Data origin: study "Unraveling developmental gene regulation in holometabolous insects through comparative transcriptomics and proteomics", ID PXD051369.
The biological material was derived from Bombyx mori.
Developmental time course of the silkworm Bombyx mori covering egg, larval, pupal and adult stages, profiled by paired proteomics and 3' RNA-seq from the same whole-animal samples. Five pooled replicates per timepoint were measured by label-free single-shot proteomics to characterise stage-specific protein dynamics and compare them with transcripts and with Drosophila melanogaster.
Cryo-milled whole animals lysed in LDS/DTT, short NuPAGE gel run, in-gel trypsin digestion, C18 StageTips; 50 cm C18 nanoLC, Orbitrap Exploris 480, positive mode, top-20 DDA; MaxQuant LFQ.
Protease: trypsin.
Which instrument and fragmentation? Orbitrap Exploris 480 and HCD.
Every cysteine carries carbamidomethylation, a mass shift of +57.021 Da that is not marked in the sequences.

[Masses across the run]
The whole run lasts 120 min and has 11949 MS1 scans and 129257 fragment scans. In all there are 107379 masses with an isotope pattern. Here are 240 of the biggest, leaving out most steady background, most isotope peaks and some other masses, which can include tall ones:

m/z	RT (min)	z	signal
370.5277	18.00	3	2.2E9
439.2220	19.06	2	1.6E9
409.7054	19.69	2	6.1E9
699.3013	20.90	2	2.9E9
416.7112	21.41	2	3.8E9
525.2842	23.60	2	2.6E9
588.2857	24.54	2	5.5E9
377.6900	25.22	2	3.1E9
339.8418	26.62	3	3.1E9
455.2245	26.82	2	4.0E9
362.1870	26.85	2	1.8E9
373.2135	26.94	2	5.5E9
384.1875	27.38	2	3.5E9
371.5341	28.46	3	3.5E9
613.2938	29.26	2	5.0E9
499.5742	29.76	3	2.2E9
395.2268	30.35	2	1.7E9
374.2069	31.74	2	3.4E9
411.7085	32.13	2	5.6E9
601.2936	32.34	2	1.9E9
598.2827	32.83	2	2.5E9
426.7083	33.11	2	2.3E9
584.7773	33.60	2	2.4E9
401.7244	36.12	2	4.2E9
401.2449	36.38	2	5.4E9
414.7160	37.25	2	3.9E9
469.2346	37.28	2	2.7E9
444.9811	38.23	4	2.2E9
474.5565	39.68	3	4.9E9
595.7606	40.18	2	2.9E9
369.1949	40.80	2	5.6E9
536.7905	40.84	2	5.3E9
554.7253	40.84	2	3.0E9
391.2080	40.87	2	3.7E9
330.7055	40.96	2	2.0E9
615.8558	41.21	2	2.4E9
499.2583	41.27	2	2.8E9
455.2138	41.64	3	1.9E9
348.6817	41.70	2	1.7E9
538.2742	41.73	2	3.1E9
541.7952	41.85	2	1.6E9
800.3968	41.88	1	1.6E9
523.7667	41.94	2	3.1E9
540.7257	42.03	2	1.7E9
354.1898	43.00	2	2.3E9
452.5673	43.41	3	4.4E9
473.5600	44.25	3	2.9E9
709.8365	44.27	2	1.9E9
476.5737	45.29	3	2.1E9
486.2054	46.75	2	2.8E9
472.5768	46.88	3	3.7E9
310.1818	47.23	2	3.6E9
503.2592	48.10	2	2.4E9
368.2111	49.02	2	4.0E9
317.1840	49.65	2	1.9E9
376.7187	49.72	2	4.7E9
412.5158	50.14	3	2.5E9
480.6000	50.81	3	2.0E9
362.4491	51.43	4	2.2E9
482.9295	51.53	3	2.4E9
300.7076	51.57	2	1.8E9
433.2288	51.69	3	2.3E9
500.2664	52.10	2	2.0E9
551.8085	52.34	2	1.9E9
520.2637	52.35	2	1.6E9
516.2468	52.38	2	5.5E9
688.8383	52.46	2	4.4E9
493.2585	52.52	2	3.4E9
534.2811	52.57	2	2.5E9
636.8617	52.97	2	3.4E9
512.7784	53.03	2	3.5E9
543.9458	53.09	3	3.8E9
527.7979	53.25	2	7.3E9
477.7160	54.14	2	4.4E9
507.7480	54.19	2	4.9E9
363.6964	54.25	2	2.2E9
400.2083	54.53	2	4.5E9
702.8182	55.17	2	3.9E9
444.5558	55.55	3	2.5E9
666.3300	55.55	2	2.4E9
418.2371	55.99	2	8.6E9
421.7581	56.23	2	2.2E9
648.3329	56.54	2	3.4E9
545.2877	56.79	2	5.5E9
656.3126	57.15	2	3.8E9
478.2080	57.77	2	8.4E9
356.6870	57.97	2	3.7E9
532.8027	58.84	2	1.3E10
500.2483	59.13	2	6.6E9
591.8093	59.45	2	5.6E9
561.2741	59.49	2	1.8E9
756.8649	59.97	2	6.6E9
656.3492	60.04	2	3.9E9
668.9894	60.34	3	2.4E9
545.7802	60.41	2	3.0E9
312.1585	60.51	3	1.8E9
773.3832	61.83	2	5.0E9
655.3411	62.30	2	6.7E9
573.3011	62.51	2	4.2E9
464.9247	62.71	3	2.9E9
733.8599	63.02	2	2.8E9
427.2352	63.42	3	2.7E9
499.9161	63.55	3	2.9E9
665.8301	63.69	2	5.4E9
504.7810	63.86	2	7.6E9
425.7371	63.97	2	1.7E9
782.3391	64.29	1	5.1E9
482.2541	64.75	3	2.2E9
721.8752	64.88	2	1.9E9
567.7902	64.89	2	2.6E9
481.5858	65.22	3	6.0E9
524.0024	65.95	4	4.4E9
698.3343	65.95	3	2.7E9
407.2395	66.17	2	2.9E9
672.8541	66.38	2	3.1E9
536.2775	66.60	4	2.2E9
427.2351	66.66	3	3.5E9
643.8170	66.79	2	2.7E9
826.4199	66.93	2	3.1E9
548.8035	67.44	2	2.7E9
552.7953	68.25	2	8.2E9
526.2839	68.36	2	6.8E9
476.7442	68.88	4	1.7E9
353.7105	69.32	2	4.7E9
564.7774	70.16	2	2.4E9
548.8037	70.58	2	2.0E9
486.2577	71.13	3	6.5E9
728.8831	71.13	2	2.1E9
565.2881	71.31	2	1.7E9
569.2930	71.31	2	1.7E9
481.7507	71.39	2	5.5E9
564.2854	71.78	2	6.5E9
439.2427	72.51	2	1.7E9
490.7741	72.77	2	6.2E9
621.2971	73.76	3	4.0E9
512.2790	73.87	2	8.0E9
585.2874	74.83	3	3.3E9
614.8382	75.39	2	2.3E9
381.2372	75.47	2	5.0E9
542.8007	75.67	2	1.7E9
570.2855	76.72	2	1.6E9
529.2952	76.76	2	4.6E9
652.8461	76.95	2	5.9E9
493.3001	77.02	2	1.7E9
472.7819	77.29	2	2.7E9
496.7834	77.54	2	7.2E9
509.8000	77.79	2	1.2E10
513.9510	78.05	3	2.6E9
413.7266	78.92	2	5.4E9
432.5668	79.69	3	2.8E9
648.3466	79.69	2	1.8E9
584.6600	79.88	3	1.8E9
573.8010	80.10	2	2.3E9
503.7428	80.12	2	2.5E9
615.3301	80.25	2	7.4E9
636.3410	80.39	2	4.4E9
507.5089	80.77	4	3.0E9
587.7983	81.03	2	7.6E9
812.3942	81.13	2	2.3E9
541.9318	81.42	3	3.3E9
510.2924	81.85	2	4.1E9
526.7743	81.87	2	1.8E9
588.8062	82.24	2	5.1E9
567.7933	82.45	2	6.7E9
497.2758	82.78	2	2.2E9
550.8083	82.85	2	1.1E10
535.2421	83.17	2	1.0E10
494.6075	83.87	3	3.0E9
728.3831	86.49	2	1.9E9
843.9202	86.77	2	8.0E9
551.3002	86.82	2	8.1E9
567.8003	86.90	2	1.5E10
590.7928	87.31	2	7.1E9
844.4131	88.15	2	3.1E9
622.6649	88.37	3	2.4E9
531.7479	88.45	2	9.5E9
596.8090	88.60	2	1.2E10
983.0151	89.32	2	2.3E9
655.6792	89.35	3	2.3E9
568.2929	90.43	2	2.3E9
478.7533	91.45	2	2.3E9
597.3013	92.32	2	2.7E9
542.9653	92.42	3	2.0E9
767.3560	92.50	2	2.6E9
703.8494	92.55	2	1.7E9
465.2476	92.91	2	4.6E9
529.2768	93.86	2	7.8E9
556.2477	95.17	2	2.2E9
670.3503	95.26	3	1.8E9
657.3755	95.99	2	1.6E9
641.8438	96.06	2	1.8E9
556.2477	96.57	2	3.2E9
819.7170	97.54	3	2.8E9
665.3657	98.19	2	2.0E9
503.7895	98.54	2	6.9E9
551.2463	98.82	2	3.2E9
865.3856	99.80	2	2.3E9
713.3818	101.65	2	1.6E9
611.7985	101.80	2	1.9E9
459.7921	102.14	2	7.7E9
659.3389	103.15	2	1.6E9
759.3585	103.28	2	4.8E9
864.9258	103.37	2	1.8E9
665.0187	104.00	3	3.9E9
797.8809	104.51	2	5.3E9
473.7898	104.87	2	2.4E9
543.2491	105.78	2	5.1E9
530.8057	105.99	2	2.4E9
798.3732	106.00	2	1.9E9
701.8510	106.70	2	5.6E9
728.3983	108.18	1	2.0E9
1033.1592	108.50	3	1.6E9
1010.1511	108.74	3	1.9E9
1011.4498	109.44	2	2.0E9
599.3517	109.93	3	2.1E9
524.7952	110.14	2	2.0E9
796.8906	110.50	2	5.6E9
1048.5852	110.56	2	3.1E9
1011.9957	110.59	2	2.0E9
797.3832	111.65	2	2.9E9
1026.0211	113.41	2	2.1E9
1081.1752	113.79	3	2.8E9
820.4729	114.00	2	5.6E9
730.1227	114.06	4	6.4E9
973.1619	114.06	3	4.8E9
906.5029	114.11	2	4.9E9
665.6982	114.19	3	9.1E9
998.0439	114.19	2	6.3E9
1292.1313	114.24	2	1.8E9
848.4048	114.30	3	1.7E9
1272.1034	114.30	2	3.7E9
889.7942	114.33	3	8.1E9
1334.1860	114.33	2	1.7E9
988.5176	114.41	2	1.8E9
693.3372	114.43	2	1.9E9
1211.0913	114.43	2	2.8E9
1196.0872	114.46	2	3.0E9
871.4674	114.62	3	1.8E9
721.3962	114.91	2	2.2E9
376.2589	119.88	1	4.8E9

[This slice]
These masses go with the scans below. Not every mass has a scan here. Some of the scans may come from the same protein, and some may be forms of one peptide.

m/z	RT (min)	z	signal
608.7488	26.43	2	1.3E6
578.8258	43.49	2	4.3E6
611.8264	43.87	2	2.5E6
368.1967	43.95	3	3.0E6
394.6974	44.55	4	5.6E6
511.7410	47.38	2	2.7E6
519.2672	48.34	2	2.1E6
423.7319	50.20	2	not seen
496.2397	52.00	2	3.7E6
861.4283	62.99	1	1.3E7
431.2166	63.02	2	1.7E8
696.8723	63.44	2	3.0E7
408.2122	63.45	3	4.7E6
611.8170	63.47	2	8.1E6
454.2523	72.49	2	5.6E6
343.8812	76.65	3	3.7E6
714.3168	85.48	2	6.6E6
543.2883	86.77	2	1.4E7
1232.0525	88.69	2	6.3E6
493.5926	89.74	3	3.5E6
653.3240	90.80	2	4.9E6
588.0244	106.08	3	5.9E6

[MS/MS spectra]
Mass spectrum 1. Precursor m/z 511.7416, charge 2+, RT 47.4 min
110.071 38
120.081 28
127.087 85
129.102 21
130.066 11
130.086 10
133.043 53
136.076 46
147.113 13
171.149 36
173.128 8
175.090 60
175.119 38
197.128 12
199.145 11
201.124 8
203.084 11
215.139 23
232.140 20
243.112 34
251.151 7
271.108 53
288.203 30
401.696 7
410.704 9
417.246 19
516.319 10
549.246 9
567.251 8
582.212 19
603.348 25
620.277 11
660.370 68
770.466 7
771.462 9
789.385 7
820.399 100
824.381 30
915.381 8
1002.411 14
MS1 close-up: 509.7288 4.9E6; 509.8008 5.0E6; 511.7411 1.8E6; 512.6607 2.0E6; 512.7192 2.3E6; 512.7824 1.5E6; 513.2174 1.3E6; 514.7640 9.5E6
Ion assignments: y1 +R at 175.119; y2 +I at 288.203; y3 +E at 417.246; y4 +V at 516.319; y5 +S at 603.348; y6 +G at 660.370; y7 +C at 820.399; y7(2+) at 410.704; b2 +AM at 203.084; y7-18(2+) at 401.696; a2 at 175.090; imm C(cam) at 133.043
Proposed peptide: AMCGSVEIR (99%)
Source protein: phosphoinositide 5-phosphatase (A0A8R2HQL2)

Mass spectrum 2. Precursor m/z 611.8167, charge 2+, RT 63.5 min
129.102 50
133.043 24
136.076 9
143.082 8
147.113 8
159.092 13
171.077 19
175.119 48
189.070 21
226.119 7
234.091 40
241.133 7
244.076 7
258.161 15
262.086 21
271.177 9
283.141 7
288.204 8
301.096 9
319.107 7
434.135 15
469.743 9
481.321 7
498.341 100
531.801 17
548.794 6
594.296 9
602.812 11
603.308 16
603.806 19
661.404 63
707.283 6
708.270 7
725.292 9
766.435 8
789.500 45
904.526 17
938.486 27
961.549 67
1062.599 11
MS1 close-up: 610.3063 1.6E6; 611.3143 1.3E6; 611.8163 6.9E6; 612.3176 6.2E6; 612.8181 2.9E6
Ion assignments: y1 +R at 175.119; y2 +L at 288.204; y4 +PI at 498.341; y5 +Y at 661.404; y6 +K at 789.500; y7 +D at 904.526; y8 +G at 961.549; y9 +T at 1062.599; y9(2+) at 531.801; b2 +CT at 262.086; b3 +G at 319.107; b4 +D at 434.135; b6 +KY at 725.292; y2-17 at 271.177; b2-18 at 244.076; b3-18 at 301.096; b6-18 at 707.283; b6-17 at 708.270; a1 at 133.043; a2 at 234.091; prec-18(2+) at 602.812; prec-17(2+) at 603.308; imm Y at 136.076; prec-17(2+) iso1 at 603.806
Proposed peptide: CTGDKYPILR (99%)
Source protein: Chitinase-like protein EN03 (EN03, Q9GV28)

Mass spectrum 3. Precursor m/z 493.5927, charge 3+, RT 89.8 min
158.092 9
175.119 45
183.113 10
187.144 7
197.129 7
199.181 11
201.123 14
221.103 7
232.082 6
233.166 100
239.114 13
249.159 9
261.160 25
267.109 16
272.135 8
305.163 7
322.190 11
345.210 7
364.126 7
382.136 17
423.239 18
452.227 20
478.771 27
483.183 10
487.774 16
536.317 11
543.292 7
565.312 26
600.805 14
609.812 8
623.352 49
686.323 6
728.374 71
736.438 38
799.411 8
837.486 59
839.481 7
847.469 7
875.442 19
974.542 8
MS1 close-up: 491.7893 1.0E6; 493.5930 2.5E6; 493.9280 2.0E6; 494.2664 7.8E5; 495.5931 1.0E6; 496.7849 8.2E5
Ion assignments: y1 +R at 175.119; y2 +F at 322.190; y3 +T at 423.239; y4 +I at 536.317; y5 +S at 623.352; y6 +L at 736.438; y7 +T at 837.486; y8 +H at 974.542; y8(2+) at 487.774; y10(2+) +DE at 609.812; b2 +FI at 261.160; y1-17 at 158.092; y2-17 at 305.163; y8-18(2+) at 478.771; y9-18(2+) at 543.292; y10-18(2+) at 600.805; a2 at 233.166; LS-18 internal at 183.113; LS internal at 201.123; HT-18 internal at 221.103; HT internal at 239.114; EH internal at 267.109; DEH-18 internal at 364.126; DEH internal at 382.136; DEHT internal at 483.183
Proposed peptide: FIDEHTLSITFR (99%)
Source protein: phosphoinositide 5-phosphatase (A0A8R2HQL2)

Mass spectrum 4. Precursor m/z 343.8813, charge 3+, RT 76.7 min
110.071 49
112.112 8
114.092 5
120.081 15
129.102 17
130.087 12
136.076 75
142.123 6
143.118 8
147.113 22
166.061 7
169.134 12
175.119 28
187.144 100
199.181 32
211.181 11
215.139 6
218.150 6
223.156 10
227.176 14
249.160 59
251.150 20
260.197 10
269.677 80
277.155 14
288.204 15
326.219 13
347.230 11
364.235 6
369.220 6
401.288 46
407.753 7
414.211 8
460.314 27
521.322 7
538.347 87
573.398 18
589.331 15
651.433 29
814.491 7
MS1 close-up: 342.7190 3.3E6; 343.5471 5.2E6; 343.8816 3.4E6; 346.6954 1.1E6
Ion assignments: y1 +R at 175.119; y2 +I at 288.204; y3 +L at 401.288; y4 +H at 538.347; y4(2+) at 269.677; y5 +I at 651.433; y5(2+) at 326.219; y6 +Y at 814.491; y6(2+) at 407.753; b2 +TL at 215.139; y4-17 at 521.322; a2 at 187.144; LI-28 internal at 199.181; IH-28 internal at 223.156; LI internal at 227.176; LY-28 internal at 249.160; IH internal at 251.150; LY internal at 277.155; IHL internal at 364.235; YIH internal at 414.211; imm H at 110.071; imm Y at 136.076
Proposed peptide: TLYIHLIR at M+1 (99%)
Source protein: phosphoinositide 5-phosphatase (A0A8R2HQL2)

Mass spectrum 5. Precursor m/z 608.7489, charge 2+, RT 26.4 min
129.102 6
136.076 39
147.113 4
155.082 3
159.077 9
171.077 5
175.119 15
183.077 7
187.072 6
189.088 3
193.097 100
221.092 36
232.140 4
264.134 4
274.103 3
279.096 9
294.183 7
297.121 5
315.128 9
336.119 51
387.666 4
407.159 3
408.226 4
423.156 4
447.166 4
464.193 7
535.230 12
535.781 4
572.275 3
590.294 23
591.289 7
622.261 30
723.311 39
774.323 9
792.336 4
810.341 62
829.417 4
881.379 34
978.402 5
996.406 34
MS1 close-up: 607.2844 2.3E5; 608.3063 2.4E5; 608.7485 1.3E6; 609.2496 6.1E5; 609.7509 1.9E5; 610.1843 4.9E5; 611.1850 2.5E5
Ion assignments: y1 +R at 175.119; y3 +CE at 464.193; y4 +A at 535.230; y5 +S at 622.261; y6 +T at 723.311; y7 +S at 810.341; y8 +A at 881.379; y9 +D at 996.406; b2 +GY at 221.092; b3 +D at 336.119; b4 +A at 407.159; y3-17 at 447.166; y7-18 at 792.336; y9-18 at 978.402; a2 at 193.097; AS internal at 159.077; ST-18 internal at 171.077; DA internal at 187.072; ST internal at 189.088; DAS internal at 274.103; YD internal at 279.096; imm Y at 136.076
Proposed peptide: GYDASTSACER (99%)
Source protein: phosphoinositide 5-phosphatase (A0A8R2HQL2)

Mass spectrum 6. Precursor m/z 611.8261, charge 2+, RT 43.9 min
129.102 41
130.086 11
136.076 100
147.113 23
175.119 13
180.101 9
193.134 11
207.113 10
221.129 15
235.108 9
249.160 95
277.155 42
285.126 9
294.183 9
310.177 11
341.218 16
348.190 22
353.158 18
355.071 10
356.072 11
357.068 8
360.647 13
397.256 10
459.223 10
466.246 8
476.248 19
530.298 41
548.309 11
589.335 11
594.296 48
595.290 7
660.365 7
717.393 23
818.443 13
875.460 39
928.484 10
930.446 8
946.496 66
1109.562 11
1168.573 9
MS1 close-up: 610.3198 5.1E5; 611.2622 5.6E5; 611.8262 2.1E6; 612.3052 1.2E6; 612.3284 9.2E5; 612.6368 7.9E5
Ion assignments: y1 +K at 147.113; y5 at 476.248; y6 +I at 589.335; y7 +A at 660.365; y8 +G at 717.393; y9 +T at 818.443; y11 +AG at 946.496; y12 +Y at 1109.562; b2 +IY at 277.155; b3 +A at 348.190; b9 at 875.460; y1-18 at 129.102; y1-17 at 130.086; y5-17 at 459.223; y11-18 at 928.484; a2 at 249.160; YA-28 internal at 207.113; YA internal at 235.108; imm Y at 136.076
Proposed peptide: IYAGTGAIQGGSK (99%)
Source protein: phosphoinositide 5-phosphatase (A0A8R2HQL2)

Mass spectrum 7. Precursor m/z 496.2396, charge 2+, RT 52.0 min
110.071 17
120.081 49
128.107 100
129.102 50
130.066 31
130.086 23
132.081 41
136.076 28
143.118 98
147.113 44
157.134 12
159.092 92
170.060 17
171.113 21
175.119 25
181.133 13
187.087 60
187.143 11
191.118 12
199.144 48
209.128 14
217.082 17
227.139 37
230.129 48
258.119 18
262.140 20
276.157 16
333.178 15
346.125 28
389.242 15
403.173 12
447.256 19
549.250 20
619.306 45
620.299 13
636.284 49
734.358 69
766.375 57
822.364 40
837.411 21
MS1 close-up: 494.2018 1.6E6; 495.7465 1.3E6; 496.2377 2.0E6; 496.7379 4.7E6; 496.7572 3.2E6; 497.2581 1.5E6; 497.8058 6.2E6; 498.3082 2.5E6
Ion assignments: y1 +K at 147.113; y2 +E at 276.157; y3 +L at 389.242; y6 +SEE at 734.358; b2 +AW at 258.119; y1-18 at 129.102; y1-17 at 130.086; a2 at 230.129; SEE internal at 346.125; imm W at 159.092
Proposed peptide: AWSEELEK (98%)
Source protein: phosphoinositide 5-phosphatase (A0A8R2HQL2)

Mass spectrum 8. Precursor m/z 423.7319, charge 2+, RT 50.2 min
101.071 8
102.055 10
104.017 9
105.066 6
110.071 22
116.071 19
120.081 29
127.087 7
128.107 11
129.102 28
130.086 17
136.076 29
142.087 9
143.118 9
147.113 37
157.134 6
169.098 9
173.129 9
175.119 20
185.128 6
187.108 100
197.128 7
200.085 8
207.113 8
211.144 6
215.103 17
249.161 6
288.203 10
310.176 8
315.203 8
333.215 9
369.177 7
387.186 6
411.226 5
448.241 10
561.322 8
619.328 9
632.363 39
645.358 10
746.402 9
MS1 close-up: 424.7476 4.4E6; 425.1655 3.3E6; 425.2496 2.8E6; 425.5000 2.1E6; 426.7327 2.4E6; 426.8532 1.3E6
Ion assignments: y1 +K at 147.113; y3 +SV at 333.215; y4 +D at 448.241; y5 +L at 561.322; y6 +A at 632.363; b2 +DV at 215.103; y1-18 at 129.102; y1-17 at 130.086; y3-18 at 315.203; a2 at 187.108; AL-28 internal at 157.134; AL internal at 185.128; ALDS internal at 387.186
Proposed peptide: DVALDSVK (95%)
Source protein: phosphoinositide 5-phosphatase (A0A8R2HQL2)

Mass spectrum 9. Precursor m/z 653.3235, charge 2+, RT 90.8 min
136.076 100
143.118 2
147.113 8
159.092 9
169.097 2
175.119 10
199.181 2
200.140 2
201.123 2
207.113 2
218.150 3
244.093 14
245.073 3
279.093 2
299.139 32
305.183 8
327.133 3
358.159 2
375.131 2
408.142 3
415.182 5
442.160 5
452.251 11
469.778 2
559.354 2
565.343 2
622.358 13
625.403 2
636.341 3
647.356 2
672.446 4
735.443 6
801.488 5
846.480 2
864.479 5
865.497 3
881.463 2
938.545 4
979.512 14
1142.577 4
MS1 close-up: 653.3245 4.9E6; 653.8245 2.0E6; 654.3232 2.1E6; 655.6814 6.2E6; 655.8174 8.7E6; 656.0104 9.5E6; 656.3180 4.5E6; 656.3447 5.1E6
Ion assignments: y1 +K at 147.113; y2 +A at 218.150; y3 +S at 305.183; y4 +F at 452.251; y6 +GI at 622.358; y7 +I at 735.443; y8 +E at 864.479; y9 +D at 979.512; y10 +Y at 1142.577; b2 +YY at 327.133; b3 +D at 442.160; y2-18 at 200.140; y2-17 at 201.123; y8-18 at 846.480; a2 at 299.139; YDE internal at 408.142; DEIG internal at 415.182; imm Y at 136.076
Proposed peptide: YYDEIGIFSAK (99%)
Source protein: phosphoinositide 5-phosphatase (A0A8R2HQL2)

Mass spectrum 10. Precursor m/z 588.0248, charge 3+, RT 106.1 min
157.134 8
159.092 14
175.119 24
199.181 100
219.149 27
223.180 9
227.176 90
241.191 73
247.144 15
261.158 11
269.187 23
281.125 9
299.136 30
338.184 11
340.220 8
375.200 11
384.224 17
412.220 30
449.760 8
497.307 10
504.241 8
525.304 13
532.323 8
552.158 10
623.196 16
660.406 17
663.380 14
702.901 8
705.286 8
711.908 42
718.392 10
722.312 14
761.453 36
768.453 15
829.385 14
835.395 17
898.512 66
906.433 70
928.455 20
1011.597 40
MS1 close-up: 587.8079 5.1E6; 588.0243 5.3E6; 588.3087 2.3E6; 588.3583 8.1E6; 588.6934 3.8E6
Ion assignments: y1 +R at 175.119; y6 at 660.406; y7 +T at 761.453; y8 +H at 898.512; y8(2+) at 449.760; y9 +L at 1011.597; y12(2+) +SNI at 663.380; y13(2+) +P at 711.908; y14(2+) +L at 768.453; b2 +IL at 227.176; y13-18(2+) at 702.901; a2 at 199.181; PSN-18 internal at 281.125; PSN internal at 299.136; LPSN internal at 412.220; PSNIL internal at 525.304
Proposed peptide: ILLPSNILHTSTAILR (99%)
Source protein: phosphoinositide 5-phosphatase (A0A8R2HQL2)

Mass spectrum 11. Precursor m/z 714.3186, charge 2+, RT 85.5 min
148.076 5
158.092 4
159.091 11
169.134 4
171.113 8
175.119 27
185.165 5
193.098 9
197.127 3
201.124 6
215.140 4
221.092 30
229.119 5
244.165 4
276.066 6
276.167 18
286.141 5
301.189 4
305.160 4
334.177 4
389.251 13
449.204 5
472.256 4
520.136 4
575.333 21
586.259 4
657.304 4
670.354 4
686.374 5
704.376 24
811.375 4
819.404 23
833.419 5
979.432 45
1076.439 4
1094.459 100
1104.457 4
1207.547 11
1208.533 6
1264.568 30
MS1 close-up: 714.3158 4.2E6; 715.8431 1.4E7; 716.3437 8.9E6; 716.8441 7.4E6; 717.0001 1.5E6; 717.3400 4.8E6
Ion assignments: y1 +R at 175.119; y2 +T at 276.167; y3 +L at 389.251; y4 +W at 575.333; y5 +E at 704.376; y6 +D at 819.404; y7 +C at 979.432; y8 +D at 1094.459; y9 +I at 1207.547; y10 +G at 1264.568; b2 +YG at 221.092; b3 +I at 334.177; b4 +D at 449.204; y1-17 at 158.092; a2 at 193.098; GI internal at 171.113; LT-18 internal at 197.127; ID-28 internal at 201.124; LT internal at 215.140; ID internal at 229.119; DC internal at 276.066; GID internal at 286.141; DCDE internal at 520.136; imm W at 159.091
Proposed peptide: YGIDCDEWLTR (99%)
Source protein: phosphoinositide 5-phosphatase (A0A8R2HQL2)

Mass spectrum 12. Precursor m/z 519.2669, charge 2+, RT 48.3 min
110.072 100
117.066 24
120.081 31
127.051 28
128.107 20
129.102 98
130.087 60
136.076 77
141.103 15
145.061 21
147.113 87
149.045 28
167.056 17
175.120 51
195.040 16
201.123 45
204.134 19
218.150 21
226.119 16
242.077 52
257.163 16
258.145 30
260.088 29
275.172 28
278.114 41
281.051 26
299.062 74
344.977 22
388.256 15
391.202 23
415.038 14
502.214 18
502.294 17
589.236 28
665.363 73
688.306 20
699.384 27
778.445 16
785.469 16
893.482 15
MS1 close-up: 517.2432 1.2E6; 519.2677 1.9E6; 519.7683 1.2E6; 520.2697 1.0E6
Ion assignments: y1 +K at 147.113; y2 +Q at 275.172; y3 +I at 388.256; y4 +N at 502.294; y5 +Y at 665.363; y6 +I at 778.445; y7 +D at 893.482; b2 +GS at 145.061; b3 +D at 260.088; y1-18 at 129.102; y1-17 at 130.087; y2-18 at 257.163; y2-17 at 258.145; b2-18 at 127.051; b3-18 at 242.077; a2 at 117.066; YN internal at 278.114; imm Y at 136.076
Proposed peptide: GSDIYNIQK (99%)
Source protein: phosphoinositide 5-phosphatase (A0A8R2HQL2)

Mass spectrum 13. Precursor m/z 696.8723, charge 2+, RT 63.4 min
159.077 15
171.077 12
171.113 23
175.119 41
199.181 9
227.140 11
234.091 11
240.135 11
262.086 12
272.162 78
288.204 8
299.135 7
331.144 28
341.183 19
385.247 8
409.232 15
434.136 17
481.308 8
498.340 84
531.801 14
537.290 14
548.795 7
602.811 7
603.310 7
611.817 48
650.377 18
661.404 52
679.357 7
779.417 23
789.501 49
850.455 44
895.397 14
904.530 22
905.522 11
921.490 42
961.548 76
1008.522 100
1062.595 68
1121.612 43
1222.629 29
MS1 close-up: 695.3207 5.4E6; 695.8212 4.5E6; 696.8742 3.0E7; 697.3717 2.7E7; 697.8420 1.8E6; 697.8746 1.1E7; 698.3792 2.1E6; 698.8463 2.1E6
Relative to scan 2, this peptide measures about 170.11 Da heavier. Shared peaks include scan 2's y2, y4, y5, y6, y7, y8, y9 and y9(2+). Shifted by that mass: that scan's b6 to 895.397 (b8 here).
Ion assignments: y1 +R at 175.119; y2 +L at 288.204; y4 +PI at 498.340; y5 +Y at 661.404; y6 +K at 789.501; y7 +D at 904.530; y8 +G at 961.548; y9 +T at 1062.595; y9(2+) at 531.801; y10 +C at 1222.629; y10(2+) at 611.817; b2 +GL at 171.113; b3 +C at 331.144; b8 at 895.397; y10-18(2+) at 602.811; y10-17(2+) at 603.310; CT-28 internal at 234.091; CT internal at 262.086; CTGD internal at 434.136
Proposed peptide: GLCTGDKYPILR (99%)
Source protein: Chitinase-like protein EN03 (EN03, Q9GV28)
Looks chimeric with: SAILSAAELQHPR (2+), giving b2 at 159.077; b3 at 272.162; b4 at 385.247; y3 at 409.232; y4 at 537.290; y5 at 650.377; y6 at 779.417; y7 at 850.455; y8 at 921.490; y9 at 1008.522; y10 at 1121.612

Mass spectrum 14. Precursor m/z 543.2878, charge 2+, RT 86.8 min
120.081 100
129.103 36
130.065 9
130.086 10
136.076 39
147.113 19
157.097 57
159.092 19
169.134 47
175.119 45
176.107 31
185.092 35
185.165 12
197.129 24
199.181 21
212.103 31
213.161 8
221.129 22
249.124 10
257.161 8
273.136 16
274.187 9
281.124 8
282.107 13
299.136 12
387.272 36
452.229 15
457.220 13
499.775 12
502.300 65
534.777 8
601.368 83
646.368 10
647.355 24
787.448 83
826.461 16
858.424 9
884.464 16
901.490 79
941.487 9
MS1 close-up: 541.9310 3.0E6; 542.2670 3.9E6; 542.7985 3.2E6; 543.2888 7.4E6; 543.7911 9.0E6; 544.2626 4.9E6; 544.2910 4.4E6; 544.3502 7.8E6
Ion assignments: y1 +R at 175.119; y2 +V at 274.187; y3 +I at 387.272; y4 +N[+0.9840] at 502.300; y5 +V at 601.368; y6 +W at 787.448; y7 +N at 901.490; y8(2+) +P at 499.775; b2 +SP at 185.092; b3 +N at 299.136; y2-17 at 257.161; y7-17 at 884.464; b3-18 at 281.124; b3-17 at 282.107; a2 at 157.097; prec-17(2+) at 534.777; IV-28 internal at 185.165; PN internal at 212.103; IV internal at 213.161; imm W at 159.092
Proposed peptide: SPNWVN[+0.9840]IVR (90%)
Source protein: phosphoinositide 5-phosphatase (A0A8R2HQL2)

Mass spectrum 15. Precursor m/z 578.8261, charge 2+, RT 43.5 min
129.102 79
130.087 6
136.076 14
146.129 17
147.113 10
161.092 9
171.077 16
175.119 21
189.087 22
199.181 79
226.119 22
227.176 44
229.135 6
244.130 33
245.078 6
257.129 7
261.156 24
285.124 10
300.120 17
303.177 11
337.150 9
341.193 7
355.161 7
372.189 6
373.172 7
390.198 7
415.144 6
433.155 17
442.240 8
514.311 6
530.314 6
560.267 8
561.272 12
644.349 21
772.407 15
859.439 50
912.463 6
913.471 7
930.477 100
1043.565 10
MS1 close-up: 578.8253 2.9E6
Ion assignments: y1 +R at 175.119; y2 +Q at 303.177; y5 +NNL at 644.349; y6 +Q at 772.407; y7 +S at 859.439; y8 +A at 930.477; y9 +L at 1043.565; b2 +LL at 227.176; y8-18 at 912.463; a2 at 199.181
Proposed peptide: LLASQNNLQR (99%)
Source protein: phosphoinositide 5-phosphatase (A0A8R2HQL2)

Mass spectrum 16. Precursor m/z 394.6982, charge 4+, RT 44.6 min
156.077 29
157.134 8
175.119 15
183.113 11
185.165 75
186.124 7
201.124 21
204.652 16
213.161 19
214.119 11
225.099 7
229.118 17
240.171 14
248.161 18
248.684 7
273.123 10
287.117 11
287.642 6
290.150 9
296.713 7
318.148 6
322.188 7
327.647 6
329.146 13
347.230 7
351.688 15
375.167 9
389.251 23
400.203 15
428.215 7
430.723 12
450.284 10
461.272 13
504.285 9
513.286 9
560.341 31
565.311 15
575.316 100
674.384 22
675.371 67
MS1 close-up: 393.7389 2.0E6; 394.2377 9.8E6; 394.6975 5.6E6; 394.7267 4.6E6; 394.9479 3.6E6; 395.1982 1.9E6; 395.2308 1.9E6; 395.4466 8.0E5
Ion assignments: no ion series assigned
Proposed peptide: unidentified

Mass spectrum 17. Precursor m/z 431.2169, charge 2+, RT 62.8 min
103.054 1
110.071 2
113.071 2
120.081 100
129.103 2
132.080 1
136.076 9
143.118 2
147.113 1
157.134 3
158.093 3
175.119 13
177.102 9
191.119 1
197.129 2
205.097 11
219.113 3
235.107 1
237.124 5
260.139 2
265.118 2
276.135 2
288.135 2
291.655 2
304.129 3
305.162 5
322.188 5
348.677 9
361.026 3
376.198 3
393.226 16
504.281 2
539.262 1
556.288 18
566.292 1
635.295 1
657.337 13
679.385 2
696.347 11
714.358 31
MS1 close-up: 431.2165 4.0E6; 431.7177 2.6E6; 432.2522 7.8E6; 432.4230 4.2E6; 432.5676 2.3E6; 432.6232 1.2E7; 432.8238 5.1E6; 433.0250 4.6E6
Ion assignments: y1 +R at 175.119; y2 +F at 322.188; y3 +A at 393.226; y4 +Y at 556.288; y5 +T at 657.337; y6 +G at 714.358; b2 +FG at 205.097; y1-17 at 158.093; y2-17 at 305.162; y3-17 at 376.198; y4-17 at 539.262; y6-18 at 696.347; y6-18(2+) at 348.677; b3-18 at 288.135; a2 at 177.102; AF-28 internal at 191.119; AF internal at 219.113; YA internal at 235.107; TY-28 internal at 237.124; TY internal at 265.118; imm F at 120.081; imm Y at 136.076
Proposed peptide: FGTYAFR (99%)
Source protein: Chitinase-like protein EN03 (EN03, Q9GV28)

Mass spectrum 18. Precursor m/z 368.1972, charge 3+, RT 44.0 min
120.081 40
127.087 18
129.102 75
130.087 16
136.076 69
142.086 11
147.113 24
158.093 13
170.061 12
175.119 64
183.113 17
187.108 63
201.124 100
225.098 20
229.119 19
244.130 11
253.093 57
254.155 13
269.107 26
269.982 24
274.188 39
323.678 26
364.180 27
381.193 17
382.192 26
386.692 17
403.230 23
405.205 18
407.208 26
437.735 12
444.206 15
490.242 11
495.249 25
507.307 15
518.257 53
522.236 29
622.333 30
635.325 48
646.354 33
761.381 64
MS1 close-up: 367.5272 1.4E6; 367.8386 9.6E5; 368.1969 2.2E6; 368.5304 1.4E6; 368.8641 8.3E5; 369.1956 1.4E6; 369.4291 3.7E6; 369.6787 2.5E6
Ion assignments: y1 +R at 175.119; y2 +V at 274.188; y3 +E at 403.230; y4 +D at 518.257; y5 +K at 646.354; y5(2+) at 323.678; y6 +D at 761.381; y6(2+) at 381.193; y7(2+) +L at 437.735; y8(2+) +D at 495.249; b2 +ID at 229.119; y1-17 at 158.093; a2 at 201.124
Proposed peptide: IDLDKDEVR (99%)
Source protein: phosphoinositide 5-phosphatase (A0A8R2HQL2)

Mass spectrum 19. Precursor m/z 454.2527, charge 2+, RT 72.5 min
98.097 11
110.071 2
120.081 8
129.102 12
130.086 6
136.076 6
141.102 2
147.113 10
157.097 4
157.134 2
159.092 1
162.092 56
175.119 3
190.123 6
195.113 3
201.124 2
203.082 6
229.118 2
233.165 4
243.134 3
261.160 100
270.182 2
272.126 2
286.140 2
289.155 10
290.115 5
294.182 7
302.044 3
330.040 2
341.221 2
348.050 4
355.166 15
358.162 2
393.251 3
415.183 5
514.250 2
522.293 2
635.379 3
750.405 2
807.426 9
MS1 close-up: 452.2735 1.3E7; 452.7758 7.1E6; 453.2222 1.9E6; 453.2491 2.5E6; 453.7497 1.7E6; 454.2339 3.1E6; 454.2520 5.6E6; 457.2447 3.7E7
Ion assignments: y1 +K at 147.113; y2 +F at 294.182; y3 +V at 393.251; y4 +E at 522.293; y5 +L at 635.379; y6 +D at 750.405; y7 +G at 807.426; b2 +VG at 157.097; b3 +D at 272.126; b5 +LE at 514.250; y1-17 at 130.086; a2 at 129.102; GDL internal at 286.140; DLE internal at 358.162; GDLE internal at 415.183; imm F at 120.081
Proposed peptide: VGDLEVFK at M+1 (99%)
Source protein: phosphoinositide 5-phosphatase (A0A8R2HQL2)

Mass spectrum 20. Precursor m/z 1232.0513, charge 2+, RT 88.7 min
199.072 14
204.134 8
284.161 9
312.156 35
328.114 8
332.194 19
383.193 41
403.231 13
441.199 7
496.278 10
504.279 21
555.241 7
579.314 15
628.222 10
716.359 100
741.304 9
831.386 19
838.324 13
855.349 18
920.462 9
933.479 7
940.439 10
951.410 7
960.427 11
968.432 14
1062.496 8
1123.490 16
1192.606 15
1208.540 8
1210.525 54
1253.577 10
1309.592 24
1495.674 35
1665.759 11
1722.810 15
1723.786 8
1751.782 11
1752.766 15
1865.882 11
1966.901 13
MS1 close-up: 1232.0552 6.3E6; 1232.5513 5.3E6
Ion assignments: y3 +GQK at 332.194; y4 +A at 403.231; y5 +T at 504.279; y7 +PD at 716.359; y8 +D at 831.386; y9 +E at 960.427; y10 +Y at 1123.490; y11 +S at 1210.525; y12 +V at 1309.592; y13 +W at 1495.674; y16 +GGI at 1722.810; b4 at 441.199; b5 +N at 555.241; b7 +GE at 741.304; b9 +GG at 855.349; b10 +I at 968.432; b12 +WV at 1253.577; b9-17 at 838.324; b10-17 at 951.410; a10 at 940.439; PDD internal at 328.114; PDDNGE internal at 628.222
Proposed peptide: LPDDNGEGGIWVSYEDPDTAGQK (99%)
Source protein: Chitinase-like protein EN03 (EN03, Q9GV28)

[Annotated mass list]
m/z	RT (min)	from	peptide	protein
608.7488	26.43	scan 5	GYDASTSACER	phosphoinositide 5-phosphatase (A0A8R2HQL2)
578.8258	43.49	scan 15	LLASQNNLQR	phosphoinositide 5-phosphatase (A0A8R2HQL2)
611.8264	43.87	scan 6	IYAGTGAIQGGSK	phosphoinositide 5-phosphatase (A0A8R2HQL2)
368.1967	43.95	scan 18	IDLDKDEVR	phosphoinositide 5-phosphatase (A0A8R2HQL2)
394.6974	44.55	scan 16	unknown	-
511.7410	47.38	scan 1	AMCGSVEIR	phosphoinositide 5-phosphatase (A0A8R2HQL2)
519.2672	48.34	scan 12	GSDIYNIQK	phosphoinositide 5-phosphatase (A0A8R2HQL2)
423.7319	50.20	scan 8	DVALDSVK	phosphoinositide 5-phosphatase (A0A8R2HQL2)
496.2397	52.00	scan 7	AWSEELEK	phosphoinositide 5-phosphatase (A0A8R2HQL2)
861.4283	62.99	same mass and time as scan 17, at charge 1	FGTYAFR	EN03
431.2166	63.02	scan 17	FGTYAFR	EN03
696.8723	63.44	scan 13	GLCTGDKYPILR	EN03
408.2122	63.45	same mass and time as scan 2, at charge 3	CTGDKYPILR	EN03
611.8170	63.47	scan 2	CTGDKYPILR	EN03
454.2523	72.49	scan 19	VGDLEVFK at M+1	phosphoinositide 5-phosphatase (A0A8R2HQL2)
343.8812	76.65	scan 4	TLYIHLIR at M+1	phosphoinositide 5-phosphatase (A0A8R2HQL2)
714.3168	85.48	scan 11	YGIDCDEWLTR	phosphoinositide 5-phosphatase (A0A8R2HQL2)
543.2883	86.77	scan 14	SPNWVN[+0.9840]IVR	phosphoinositide 5-phosphatase (A0A8R2HQL2)
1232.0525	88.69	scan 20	LPDDNGEGGIWVSYEDPDTAGQK	EN03
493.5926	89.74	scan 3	FIDEHTLSITFR	phosphoinositide 5-phosphatase (A0A8R2HQL2)
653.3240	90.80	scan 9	YYDEIGIFSAK	phosphoinositide 5-phosphatase (A0A8R2HQL2)
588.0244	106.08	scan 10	ILLPSNILHTSTAILR	phosphoinositide 5-phosphatase (A0A8R2HQL2)

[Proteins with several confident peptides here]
- Scans 1, 3, 4, 5, 6, 7, 8, 9, 10, 11, 12, 14, 15, 18 and 19: 15 peptides of phosphoinositide 5-phosphatase (A0A8R2HQL2). These scans cover residues 91-98, 167-194, 278-288, 366-385, 448-460, 504-519, 610-617, 652-659, 735-753, 918-929 and 956-964 of its 1095 residues.
- Scans 2, 13, 17 and 20: 4 peptides of Chitinase-like protein EN03 (EN03, Q9GV28). These scans cover residues 363-392 and 416-427 of its 433 residues.